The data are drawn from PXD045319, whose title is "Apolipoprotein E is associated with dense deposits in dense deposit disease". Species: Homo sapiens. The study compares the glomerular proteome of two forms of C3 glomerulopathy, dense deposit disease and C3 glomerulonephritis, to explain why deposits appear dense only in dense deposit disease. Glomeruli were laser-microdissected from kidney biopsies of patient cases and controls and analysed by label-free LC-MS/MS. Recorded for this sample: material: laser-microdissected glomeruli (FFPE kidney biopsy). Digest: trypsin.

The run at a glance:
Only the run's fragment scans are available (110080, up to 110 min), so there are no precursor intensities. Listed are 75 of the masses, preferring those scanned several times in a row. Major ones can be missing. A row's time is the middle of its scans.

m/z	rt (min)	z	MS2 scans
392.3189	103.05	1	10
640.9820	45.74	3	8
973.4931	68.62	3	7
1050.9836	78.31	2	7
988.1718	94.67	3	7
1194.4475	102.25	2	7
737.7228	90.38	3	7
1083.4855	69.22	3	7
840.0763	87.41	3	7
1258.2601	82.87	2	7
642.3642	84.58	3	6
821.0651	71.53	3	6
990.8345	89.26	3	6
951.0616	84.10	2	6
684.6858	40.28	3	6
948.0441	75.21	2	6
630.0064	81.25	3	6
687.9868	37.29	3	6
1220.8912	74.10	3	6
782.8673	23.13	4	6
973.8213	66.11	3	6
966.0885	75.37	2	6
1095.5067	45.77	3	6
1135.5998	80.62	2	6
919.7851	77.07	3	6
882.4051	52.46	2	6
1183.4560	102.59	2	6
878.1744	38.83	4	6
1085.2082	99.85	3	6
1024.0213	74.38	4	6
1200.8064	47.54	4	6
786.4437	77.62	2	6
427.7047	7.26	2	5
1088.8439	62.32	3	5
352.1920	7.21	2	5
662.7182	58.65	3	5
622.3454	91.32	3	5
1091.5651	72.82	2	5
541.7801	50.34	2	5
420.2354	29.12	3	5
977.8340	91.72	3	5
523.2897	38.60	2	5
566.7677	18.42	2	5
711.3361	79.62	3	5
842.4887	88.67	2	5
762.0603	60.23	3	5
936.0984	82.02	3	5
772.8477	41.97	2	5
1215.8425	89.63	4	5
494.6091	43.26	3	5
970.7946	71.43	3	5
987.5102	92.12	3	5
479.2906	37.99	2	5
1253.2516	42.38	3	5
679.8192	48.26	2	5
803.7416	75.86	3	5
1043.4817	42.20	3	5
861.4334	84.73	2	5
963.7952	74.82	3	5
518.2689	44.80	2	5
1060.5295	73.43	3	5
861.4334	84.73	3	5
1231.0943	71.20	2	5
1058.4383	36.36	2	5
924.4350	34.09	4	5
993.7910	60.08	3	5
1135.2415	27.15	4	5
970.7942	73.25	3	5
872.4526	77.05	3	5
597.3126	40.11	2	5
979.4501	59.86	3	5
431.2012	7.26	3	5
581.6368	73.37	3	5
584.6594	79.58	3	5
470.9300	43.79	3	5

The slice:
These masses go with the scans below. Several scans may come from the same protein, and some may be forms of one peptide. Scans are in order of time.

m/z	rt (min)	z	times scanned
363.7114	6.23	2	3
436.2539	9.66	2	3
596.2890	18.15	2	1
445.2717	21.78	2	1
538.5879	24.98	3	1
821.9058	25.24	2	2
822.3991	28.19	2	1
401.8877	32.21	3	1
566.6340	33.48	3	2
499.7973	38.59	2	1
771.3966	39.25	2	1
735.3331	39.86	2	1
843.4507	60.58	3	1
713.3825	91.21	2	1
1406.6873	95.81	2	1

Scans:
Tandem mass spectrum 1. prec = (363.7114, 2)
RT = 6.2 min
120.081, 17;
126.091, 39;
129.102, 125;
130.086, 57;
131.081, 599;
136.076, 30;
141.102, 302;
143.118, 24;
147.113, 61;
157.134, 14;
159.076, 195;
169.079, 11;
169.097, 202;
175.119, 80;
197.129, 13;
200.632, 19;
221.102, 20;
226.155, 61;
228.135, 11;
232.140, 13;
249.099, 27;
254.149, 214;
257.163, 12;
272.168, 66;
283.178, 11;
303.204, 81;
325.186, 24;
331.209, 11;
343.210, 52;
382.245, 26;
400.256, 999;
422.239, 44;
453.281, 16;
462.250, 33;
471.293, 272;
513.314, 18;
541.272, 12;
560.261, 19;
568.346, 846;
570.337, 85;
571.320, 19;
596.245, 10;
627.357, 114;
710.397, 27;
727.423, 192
Call: APSAPVGK (confidence 0.98)
From: Prostacyclin receptor (PTGIR, P43119)
Ions assigned: y1-H2O (129.102); y1-NH3 (130.086); a2 (141.102); y1 (147.113); b2 (169.097); y4 2+ (200.632); a3 (228.135); PVG internal (254.149); y3 (303.204); APVG internal (325.186); y4-H2O (382.245); y4 (400.256); y5 (471.293)

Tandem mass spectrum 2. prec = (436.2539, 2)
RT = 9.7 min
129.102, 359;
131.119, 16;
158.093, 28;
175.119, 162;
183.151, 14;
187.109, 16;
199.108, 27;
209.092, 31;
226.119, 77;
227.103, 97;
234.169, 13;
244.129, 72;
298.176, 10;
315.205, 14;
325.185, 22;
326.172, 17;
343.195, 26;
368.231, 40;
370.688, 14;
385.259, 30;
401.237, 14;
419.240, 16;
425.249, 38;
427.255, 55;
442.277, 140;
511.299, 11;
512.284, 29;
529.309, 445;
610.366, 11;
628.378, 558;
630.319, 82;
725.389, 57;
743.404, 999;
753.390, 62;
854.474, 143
Call: KDVSGPLR (confidence 0.99)
From: Na(+)/H(+) exchange regulatory cofactor NHE-RF2 (NHERF2, Q15599)
Ions assigned: y1-NH3 (158.093); y1 (175.119); VS internal (187.109); b2-H2O (226.119); b2-NH3 (227.103); b2 (244.129); a3 (315.205); b3-H2O (325.185); b3-NH3 (326.172); b3 (343.195); y3-NH3 (368.231); y3 (385.259); y4-NH3 (425.249); y4 (442.277); y5-H2O (511.299); y5-NH3 (512.284); y5 (529.309); y6-H2O (610.366); y6 (628.378); y7-H2O (725.389); y7 (743.404)

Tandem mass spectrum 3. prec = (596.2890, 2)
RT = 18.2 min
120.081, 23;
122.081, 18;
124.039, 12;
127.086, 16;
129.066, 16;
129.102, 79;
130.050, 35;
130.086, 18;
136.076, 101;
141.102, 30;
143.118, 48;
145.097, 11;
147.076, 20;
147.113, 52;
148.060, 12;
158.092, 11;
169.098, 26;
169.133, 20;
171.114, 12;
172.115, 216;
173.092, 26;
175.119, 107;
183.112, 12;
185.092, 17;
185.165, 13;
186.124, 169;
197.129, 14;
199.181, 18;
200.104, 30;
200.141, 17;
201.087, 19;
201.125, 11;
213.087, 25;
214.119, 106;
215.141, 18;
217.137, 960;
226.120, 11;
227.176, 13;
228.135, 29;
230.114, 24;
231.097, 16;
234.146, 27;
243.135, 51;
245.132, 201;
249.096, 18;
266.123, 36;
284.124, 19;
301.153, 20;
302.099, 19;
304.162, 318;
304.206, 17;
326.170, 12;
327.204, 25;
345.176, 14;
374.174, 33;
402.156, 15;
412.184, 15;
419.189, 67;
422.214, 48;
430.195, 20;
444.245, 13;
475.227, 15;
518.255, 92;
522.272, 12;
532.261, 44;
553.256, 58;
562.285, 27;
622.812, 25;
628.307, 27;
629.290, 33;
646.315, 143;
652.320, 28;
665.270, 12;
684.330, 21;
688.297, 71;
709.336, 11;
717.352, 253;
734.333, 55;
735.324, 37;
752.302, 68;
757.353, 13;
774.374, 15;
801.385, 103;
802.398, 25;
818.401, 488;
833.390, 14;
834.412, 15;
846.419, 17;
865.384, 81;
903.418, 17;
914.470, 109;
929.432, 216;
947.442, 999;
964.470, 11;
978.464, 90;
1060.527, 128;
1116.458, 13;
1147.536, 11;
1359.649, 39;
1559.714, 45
Call: MIETAQVDER (confidence 0.99)
From: Ras-related protein Rab-21 (RAB21, Q9UL25)
Ions assigned: TA-CO internal (145.097); y1-NH3 (158.092); TA internal (173.092); y1 (175.119); AQ internal (200.104); QV-CO internal (200.141); ET-H2O internal (213.087); IE-CO internal (215.141); a2 (217.137); QV internal (228.135); ET internal (231.097); IE internal (243.135); b2 (245.132); y2 (304.162); b3 (374.174); y3 (419.189); ETAQ internal (430.195); b4 (475.227); y4 (518.255); y5-H2O (628.307); y5-NH3 (629.290); y5 (646.315); y6 (717.352); y7 (818.401); y8-H2O (929.432); y8 (947.442); y9 (1060.527)

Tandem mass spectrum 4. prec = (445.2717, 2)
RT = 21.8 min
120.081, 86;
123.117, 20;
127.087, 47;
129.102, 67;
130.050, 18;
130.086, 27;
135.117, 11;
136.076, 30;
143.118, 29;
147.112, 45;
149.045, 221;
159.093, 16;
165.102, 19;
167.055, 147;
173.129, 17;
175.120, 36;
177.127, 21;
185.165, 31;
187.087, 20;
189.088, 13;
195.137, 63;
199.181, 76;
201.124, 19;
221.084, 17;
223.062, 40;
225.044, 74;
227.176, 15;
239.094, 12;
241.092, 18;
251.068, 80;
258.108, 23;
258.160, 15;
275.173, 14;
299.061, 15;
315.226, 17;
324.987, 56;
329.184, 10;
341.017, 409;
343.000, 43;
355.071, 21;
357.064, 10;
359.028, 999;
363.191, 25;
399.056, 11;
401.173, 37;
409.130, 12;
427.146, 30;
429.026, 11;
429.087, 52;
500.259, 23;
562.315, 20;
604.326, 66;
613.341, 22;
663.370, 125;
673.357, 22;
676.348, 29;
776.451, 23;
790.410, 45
Call: LLTSSLQK (confidence 0.90)
From: Liprin-beta-1 (PPFIBP1, Q86W92)
Ions assigned: y1-H2O (129.102); y1-NH3 (130.086); y1 (147.112); a2 (199.181); b2 (227.176); y2 (275.173); y5 (562.315); y6 (663.370); y7 (776.451)

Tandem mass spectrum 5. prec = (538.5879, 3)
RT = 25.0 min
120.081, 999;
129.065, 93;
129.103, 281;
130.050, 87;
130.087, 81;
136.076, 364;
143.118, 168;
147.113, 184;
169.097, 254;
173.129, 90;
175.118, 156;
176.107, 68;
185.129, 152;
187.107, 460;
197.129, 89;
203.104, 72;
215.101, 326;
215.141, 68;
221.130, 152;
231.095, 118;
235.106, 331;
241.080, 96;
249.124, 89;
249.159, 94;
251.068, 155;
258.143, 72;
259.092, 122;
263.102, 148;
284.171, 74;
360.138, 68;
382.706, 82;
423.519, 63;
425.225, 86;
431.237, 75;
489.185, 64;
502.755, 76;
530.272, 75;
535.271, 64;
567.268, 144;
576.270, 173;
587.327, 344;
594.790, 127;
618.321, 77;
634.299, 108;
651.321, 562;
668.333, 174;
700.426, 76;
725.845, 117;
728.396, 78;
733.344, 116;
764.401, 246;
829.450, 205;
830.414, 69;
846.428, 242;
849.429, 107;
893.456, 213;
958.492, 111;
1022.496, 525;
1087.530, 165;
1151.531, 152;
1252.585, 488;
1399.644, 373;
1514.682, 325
Call: VDFTEEEISNM(+15.99)RK (confidence 0.99)
From: Ras GTPase-activating-like protein IQGAP2 (IQGAP2, Q13576)
Ions assigned: immonium F (120.081); y1-H2O (129.103); y1-NH3 (130.087); y1 (147.113); a2 (187.107); TE-CO internal (203.104); b2 (215.101); FT-CO internal (221.130); TE internal (231.095); DF-CO internal (235.106); EE-H2O internal (241.080); FT internal (249.124); EE internal (259.092); DF internal (263.102); TEE internal (360.138); y6 2+ (382.706); TEEE internal (489.185); y9-H2O 2+ (567.268); y9 2+ (576.270); y5-CH4SO (587.327); y5-NH3 (634.299); y5 (651.321); y6 (764.401); y7-CH4SO (829.450); y7 (893.456); y8-CH4SO (958.492); y8 (1022.496); y9-CH4SO (1087.530); y9 (1151.531); y10 (1252.585); y11 (1399.644); y12 (1514.682)

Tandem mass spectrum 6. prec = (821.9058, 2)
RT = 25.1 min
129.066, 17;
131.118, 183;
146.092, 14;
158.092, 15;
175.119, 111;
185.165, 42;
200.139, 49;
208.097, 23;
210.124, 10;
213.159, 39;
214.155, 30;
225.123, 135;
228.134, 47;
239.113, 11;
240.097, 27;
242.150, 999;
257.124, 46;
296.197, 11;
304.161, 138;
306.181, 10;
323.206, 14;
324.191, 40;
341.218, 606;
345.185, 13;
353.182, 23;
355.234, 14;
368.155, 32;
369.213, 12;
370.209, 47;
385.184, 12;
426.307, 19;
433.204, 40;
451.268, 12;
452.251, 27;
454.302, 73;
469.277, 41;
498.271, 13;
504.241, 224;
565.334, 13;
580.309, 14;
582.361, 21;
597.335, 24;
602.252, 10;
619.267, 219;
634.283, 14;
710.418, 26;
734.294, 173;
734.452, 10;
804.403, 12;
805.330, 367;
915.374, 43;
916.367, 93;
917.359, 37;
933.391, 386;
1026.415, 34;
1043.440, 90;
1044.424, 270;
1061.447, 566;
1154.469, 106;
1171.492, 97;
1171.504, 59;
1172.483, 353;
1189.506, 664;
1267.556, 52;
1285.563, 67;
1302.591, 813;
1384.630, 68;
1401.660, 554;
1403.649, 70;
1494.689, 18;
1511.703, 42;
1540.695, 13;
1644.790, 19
Call: IQVLQQQADDAEER (confidence 0.99)
From: Isoform 2 of Tropomyosin alpha-3 chain (TPM3, P06753-2) (or a close relative)
Ions assigned: y1-NH3 (158.092); y1 (175.119); VL-CO internal (185.165); QV-CO internal (200.139); VL internal (213.159); a2 (214.155); b2-NH3 (225.123); QV internal (228.134); b2 (242.150); QQ internal (257.124); y2 (304.161); b3-H2O (323.206); b3-NH3 (324.191); b3 (341.218); LQQ internal (370.209); QQQ internal (385.184); a4 (426.307); y3 (433.204); b4 (454.302); QVLQ internal (469.277); y4 (504.241); b5-NH3 (565.334); b5 (582.361); y5 (619.267); b6 (710.418); y6 (734.294); y7 (805.330); y8-H2O (915.374); y8-NH3 (916.367); y8 (933.391); y9-H2O (1043.440); y9-NH3 (1044.424); y9 (1061.447); y10-H2O (1171.492); y10-NH3 (1172.483); y10 (1189.506); y11-NH3 (1285.563); y11 (1302.591); y12-NH3 (1384.630); y12 (1401.660); y13-H2O (1511.703)

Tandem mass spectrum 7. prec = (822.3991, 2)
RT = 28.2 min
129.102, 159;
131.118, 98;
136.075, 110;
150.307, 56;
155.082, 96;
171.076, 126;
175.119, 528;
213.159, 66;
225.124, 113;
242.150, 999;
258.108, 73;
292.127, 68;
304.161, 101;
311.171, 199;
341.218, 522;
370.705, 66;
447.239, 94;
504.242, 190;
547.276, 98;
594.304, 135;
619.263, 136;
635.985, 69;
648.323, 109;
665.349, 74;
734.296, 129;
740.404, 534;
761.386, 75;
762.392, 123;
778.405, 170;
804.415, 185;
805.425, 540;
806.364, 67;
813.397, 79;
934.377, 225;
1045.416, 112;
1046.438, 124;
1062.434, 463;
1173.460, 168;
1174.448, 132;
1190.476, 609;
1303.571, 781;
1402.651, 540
Compared with scan 6, this peptide measures about 0.99 Da heavier. The peaks in common include scan 6's b2, b3, y1, y2, y4, y5 and y6. Shifted by that mass: scan 6's y8 to 934.377, y9 to 1062.434, y11 to 1303.571, y12 to 1402.651.
Call: IQVLQQQ(+0.98)ADDAEER (confidence 0.95)
From: Isoform 2 of Tropomyosin alpha-3 chain (TPM3, P06753-2) (or a close relative)
Ions assigned: y1 (175.119); VL internal (213.159); b2-NH3 (225.124); b2 (242.150); QQ(+0.98) internal (258.108); y2 (304.161); b3 (341.218); y4 (504.242); y5 (619.263); y6 (734.296); precursor-H2O 2+ (813.397); y8 (934.377); y9-NH3 (1045.416); y9 (1062.434); y10-NH3 (1173.460); y11 (1303.571); y12 (1402.651)

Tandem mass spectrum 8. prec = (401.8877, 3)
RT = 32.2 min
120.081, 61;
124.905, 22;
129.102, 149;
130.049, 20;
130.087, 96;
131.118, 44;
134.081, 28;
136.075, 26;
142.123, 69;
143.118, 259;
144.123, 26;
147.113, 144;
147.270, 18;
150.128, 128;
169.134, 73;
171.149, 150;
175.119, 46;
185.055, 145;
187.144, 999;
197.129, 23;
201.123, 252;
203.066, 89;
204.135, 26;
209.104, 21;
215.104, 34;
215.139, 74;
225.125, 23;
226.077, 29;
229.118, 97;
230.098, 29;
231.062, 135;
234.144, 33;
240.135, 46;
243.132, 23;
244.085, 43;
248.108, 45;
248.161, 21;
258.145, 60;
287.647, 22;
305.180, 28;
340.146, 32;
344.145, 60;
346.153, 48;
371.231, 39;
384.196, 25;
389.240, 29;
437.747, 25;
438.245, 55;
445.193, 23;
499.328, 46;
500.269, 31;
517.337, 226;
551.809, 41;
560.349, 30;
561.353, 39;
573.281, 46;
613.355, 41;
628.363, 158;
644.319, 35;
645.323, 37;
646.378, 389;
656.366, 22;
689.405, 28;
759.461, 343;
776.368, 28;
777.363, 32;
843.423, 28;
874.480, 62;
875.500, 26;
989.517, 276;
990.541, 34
Call: none found

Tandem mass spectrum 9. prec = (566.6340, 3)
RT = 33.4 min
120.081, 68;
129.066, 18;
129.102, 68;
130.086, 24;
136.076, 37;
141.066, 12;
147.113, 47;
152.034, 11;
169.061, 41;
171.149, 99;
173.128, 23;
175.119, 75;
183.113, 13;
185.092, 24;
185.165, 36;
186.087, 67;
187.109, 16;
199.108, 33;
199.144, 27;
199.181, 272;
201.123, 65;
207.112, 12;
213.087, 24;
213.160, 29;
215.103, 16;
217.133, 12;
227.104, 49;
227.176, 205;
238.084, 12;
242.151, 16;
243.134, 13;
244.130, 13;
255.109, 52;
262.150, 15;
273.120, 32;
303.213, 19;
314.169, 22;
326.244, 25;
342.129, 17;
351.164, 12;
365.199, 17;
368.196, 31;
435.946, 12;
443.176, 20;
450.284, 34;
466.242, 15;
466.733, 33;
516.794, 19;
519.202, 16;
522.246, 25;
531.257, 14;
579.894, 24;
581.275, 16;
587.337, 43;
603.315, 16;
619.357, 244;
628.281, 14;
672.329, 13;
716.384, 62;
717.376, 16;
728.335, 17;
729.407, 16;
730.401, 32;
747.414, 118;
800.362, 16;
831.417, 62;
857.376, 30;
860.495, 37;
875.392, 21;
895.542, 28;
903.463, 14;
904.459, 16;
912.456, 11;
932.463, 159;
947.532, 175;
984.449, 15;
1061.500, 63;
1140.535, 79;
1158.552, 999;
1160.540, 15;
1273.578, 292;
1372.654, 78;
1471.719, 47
Call: LLVVDPETDEHFKR (confidence 0.99)
From: Na(+)/H(+) exchange regulatory cofactor NHE-RF2 (NHERF2, Q15599)
Ions assigned: immonium F (120.081); VV-CO internal (171.149); y1 (175.119); DP-CO internal (185.092); LV-CO internal (185.165); VD-CO internal (187.109); PE-CO internal (199.108); VV internal (199.144); a2 (199.181); DP internal (213.087); LV internal (213.160); VD internal (215.103); y3-NH3 2+ (217.133); PE internal (227.104); b2 (227.176); y2 (303.213); VVD internal (314.169); b3 (326.244); DPE internal (342.129); DPET internal (443.176); y3 (450.284); y7 2+ (466.733); y8-H2O 2+ (522.246); y8 2+ (531.257); y4 (587.337); y10-H2O 2+ (628.281); y5 (716.384); y6 (831.417); y7 (932.463); y8 (1061.500); y9-H2O (1140.535); y9 (1158.552); y10 (1273.578); y11 (1372.654); y12 (1471.719)
Probable co-eluting peptide: GQSIQPFISR, charge 2, m/z 566.81; its peaks: b2 (186.087); y2 (262.150); b3 (273.120); y5 (619.357); y6 (747.414); y7 (860.495); y8 (947.532)

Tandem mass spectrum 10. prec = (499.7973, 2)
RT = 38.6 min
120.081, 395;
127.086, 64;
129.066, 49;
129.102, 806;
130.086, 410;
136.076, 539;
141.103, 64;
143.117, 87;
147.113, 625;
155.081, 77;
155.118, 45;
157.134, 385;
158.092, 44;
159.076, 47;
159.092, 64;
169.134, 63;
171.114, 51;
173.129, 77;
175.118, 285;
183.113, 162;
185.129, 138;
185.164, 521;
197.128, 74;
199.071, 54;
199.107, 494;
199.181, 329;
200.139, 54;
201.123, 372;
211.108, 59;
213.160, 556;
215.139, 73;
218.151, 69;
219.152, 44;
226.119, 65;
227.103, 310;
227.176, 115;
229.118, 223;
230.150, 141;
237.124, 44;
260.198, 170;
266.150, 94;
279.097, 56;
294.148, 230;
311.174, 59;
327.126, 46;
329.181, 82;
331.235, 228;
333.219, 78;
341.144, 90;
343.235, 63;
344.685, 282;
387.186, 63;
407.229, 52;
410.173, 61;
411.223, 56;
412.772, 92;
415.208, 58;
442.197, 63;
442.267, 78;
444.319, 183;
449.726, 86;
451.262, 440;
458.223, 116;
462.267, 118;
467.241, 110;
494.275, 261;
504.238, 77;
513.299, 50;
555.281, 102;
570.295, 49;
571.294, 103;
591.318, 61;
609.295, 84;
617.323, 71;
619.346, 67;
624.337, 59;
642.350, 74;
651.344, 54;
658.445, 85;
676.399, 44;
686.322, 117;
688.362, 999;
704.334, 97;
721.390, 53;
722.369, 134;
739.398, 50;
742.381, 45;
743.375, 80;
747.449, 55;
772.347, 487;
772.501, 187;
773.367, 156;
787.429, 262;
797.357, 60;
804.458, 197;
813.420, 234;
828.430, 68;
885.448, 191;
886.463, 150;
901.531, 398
Call: PENTLLALK (confidence 0.99)
From: Ras GTPase-activating-like protein IQGAP2 (IQGAP2, Q13576)
Ions assigned: y1-H2O (129.102); y1-NH3 (130.086); y1 (147.113); a2 (199.107); b2 (227.103); y2 (260.198); NTL-H2O internal (311.174); NTL internal (329.181); y3 (331.235); b3 (341.144); b4 (442.197); y8-H2O 2+ (442.267); y4 (444.319); y8 2+ (451.262); ENTL internal (458.223); b5 (555.281); b6-NH3 (651.344); y6 (658.445); b7-H2O (721.390); b7-NH3 (722.369); b7 (739.398); y7 (772.501); y8 (901.531)

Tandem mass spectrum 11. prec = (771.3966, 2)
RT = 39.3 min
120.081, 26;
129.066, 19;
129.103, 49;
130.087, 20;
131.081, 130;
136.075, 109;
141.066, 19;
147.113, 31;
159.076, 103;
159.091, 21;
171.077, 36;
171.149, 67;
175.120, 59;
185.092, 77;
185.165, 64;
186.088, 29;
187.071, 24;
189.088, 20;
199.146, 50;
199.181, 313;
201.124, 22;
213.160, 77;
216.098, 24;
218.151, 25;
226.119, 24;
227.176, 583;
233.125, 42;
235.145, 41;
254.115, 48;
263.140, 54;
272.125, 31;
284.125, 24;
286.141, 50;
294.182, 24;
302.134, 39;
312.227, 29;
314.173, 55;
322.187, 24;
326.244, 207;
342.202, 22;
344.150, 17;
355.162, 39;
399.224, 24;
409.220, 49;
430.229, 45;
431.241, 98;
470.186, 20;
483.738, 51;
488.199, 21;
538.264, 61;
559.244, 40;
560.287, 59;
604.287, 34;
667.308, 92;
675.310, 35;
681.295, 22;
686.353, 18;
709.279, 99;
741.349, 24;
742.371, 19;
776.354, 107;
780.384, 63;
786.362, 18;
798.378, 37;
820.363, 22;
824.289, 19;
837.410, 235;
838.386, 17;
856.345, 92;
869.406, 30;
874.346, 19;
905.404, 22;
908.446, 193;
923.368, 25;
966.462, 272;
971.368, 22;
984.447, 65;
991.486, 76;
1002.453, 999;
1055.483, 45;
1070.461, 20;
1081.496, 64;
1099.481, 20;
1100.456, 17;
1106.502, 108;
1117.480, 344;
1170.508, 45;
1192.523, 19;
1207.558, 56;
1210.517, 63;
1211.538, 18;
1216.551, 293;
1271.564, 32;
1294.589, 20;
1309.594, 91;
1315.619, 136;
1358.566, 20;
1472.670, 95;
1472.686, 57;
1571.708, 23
Compared with scan 9, this peptide measures about 156.10 Da lighter. The peaks in common include that scan's b2 and b3. Moved by the same mass: scan 9's y2 to 147.113 (y1 here), y3 to 294.182 (y2 here), y4 to 431.241 (y3 here), y5 to 560.287 (y4 here), y6 to 675.310 (y5 here).
Call: LLVVDPETDEHFK (confidence 0.99)
From: Na(+)/H(+) exchange regulatory cofactor NHE-RF2 (NHERF2, Q15599)
Ions assigned: immonium F (120.081); y1-H2O (129.103); y1-NH3 (130.087); y1 (147.113); VV-CO internal (171.149); LV-CO internal (185.165); VV internal (199.146); a2 (199.181); LV internal (213.160); b2 (227.176); y2 (294.182); LVV internal (312.227); VVD internal (314.173); b3 (326.244); y3 (431.241); y9 2+ (559.244); y4 (560.287); y5 (675.310); PETDEH internal (709.279); y6 (776.354); y7 (905.404); y8-H2O (984.447); y8 (1002.453); y9-NH3 (1100.456); y9 (1117.480); y10 (1216.551); y11 (1315.619)

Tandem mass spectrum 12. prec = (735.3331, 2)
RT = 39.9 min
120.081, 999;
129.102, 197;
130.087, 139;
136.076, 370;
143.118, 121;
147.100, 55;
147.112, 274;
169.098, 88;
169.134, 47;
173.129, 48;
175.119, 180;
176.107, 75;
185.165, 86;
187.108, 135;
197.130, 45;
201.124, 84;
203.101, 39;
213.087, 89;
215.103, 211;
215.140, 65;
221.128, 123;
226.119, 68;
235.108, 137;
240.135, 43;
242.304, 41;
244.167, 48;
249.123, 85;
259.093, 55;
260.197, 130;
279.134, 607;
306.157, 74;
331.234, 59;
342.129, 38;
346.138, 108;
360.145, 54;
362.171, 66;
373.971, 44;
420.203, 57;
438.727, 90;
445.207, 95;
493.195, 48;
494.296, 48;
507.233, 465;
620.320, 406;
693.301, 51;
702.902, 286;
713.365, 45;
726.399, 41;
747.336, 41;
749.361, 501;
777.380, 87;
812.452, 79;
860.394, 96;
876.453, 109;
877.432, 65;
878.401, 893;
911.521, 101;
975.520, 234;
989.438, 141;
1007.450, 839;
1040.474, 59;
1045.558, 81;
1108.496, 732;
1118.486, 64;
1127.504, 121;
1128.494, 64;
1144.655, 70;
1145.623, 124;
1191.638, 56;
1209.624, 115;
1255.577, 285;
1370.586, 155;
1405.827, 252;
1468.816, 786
Against scan 5, the neutral mass is about 144.09 Da lighter. The peaks in common include that scan's b2. Moved by the same mass: scan 5's y5 to 507.233 (y4 here), y6 to 620.320 (y5 here), y7 to 749.361 (y6 here), y8 to 878.401 (y7 here), y9 to 1007.450 (y8 here).
Call: VDFTEEEISNMR (confidence 0.99)
From: Ras GTPase-activating-like protein IQGAP2 (IQGAP2, Q13576)
Ions assigned: immonium F (120.081); IS-CO internal (173.129); y1 (175.119); a2 (187.108); IS internal (201.124); b2 (215.103); FT-CO internal (221.128); FT internal (249.123); EE internal (259.093); y2 (306.157); b3 (362.171); y3 (420.203); b4-H2O (445.207); DFTE internal (493.195); y4 (507.233); y5 (620.320); y6 (749.361); y7-H2O (860.394); y7 (878.401); y8-H2O (989.438); y8 (1007.450); y9 (1108.496); y10 (1255.577); y11 (1370.586)

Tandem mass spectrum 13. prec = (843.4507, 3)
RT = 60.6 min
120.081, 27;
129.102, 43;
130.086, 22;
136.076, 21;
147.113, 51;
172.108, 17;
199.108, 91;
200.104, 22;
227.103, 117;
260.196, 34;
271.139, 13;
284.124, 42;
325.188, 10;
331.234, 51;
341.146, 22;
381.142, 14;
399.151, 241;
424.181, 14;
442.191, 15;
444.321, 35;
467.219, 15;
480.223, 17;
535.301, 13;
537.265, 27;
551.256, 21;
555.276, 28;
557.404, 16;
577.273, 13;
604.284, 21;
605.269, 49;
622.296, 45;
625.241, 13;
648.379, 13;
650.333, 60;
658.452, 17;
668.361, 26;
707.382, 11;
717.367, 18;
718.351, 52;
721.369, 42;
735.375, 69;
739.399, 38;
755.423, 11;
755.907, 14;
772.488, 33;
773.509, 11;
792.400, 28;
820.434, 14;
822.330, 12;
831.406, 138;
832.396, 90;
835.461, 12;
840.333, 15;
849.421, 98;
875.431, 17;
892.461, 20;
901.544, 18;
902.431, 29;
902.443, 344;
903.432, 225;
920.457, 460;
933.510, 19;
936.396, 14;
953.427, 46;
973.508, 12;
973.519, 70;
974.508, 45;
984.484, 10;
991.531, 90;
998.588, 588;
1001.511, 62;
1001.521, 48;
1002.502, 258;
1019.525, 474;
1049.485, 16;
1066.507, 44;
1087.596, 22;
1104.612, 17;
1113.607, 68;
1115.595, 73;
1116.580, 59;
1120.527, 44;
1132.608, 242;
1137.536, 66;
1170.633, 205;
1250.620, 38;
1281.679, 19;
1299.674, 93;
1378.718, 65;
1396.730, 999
Relative to scan 10, this peptide measures about 1529.75 Da heavier. The peaks in common include scan 10's y1, y2, y3, y4, y6, y7 and y8.
Call: QAAVDHINAVIPEGDPENTLLALK (confidence 0.99)
From: Ras GTPase-activating-like protein IQGAP2 (IQGAP2, Q13576)
Ions assigned: y1-H2O (129.102); y1-NH3 (130.086); y1 (147.113); a2 (172.108); PE-CO internal (199.108); b2 (200.104); PE internal (227.103); y2 (260.196); b3 (271.139); PEG internal (284.124); y3 (331.234); PEN internal (341.146); PEGD internal (399.151); PENT internal (442.191); y4 (444.321); b5-H2O (467.219); DHIN internal (480.223); PENTL internal (555.276); y5 (557.404); b6-H2O (604.284); b6-NH3 (605.269); b6 (622.296); y12 2+ (650.333); y6 (658.452); PENTLL internal (668.361); a7 (707.382); b7-H2O (717.367); b7-NH3 (718.351); b7 (735.375); y14 2+ (755.423); y7 (772.488); b8-H2O (831.406); b8-NH3 (832.396); b8 (849.421); a9 (892.461); y8 (901.544); b9-H2O (902.443); b9-NH3 (903.432); b9 (920.457); a10 (991.531); y9 (998.588); b10-H2O (1001.521); b10-NH3 (1002.502); b10 (1019.525); a11 (1104.612); y10 (1113.607); b11-NH3 (1115.595); b11 (1132.608); y11 (1170.633); y12-H2O (1281.679); y12 (1299.674); y13-H2O (1378.718); y13 (1396.730)

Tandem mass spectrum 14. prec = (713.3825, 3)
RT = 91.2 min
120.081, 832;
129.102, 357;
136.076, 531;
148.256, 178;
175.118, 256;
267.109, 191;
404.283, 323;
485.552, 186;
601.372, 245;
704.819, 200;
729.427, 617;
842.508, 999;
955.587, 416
Call: GSQAGDVYSFGIILQEIALR via the M+1 peak (confidence 0.90)
From: Atrial natriuretic peptide receptor 1 (NPR1, P16066)
Ions assigned: immonium F (120.081); immonium Y (136.076); y1 (175.118); y5 (601.372); y6 (729.427); y7 (842.508); y8 (955.587)

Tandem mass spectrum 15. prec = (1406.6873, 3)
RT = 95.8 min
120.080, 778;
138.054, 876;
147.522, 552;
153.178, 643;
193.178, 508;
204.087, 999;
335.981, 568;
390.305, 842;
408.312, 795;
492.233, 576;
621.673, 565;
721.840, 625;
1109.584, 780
Call: TFASSGLIYYMAHQN(+0.98)QADYAVLQLHGGRLHFM(+15.99)FDLGK via the M+1 peak (confidence 0.35) or TFASSGLIYYMAHQNQ(+0.98)ADYAVLQLHGGRLHFM(+15.99)FDLGK via the M+1 peak (confidence 0.10) or TFASSGLIYYMAHQ(+0.98)NQADYAVLQLHGGRLHFM(+15.99)FDLGK via the M+1 peak (confidence 0.10)
From: Laminin subunit alpha-1 (LAMA1, P25391), if the peptide is right
Ions assigned, taking the likeliest candidate: immonium F (120.080); b13 2+ (721.840); y19 2+ (1109.584)

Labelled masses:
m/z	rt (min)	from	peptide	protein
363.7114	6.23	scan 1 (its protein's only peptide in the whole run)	APSAPVGK	PTGIR (rests on one peptide)
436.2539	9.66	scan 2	KDVSGPLR	NHERF2
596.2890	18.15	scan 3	MIETAQVDER	RAB21
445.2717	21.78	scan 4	LLTSSLQK	PPFIBP1
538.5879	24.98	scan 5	VDFTEEEISNM(+15.99)RK	IQGAP2
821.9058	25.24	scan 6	IQVLQQQADDAEER	TPM3 (or a close relative)
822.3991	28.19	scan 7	IQVLQQQ(+0.98)ADDAEER	TPM3 (or a close relative)
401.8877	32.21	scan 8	unknown	-
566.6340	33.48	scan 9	LLVVDPETDEHFKR	NHERF2
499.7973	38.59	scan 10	PENTLLALK	IQGAP2
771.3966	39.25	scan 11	LLVVDPETDEHFK	NHERF2
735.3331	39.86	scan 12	VDFTEEEISNMR	IQGAP2
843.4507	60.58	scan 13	QAAVDHINAVIPEGDPENTLLALK	IQGAP2
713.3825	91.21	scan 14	GSQAGDVYSFGIILQEIALR via the M+1 peak	NPR1
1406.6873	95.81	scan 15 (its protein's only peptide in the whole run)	TFASSGLIYYMAHQN(+0.98)QADYAVLQLHGGRLHFM(+15.99)FDLGK via the M+1 peak (only a guess)	LAMA1, if the peptide is right (rests on one peptide)

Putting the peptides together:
- Scans 2, 9 and 11: 3 peptides of Na(+)/H(+) exchange regulatory cofactor NHE-RF2 (NHERF2, Q15599). These scans cover residues 138-145 and 225-238 of its 337 residues.
- Scans 5, 10, 12 and 13: 4 peptides of Ras GTPase-activating-like protein IQGAP2 (IQGAP2, Q13576). These scans cover residues 172-184 and 304-327 of its 1575 residues.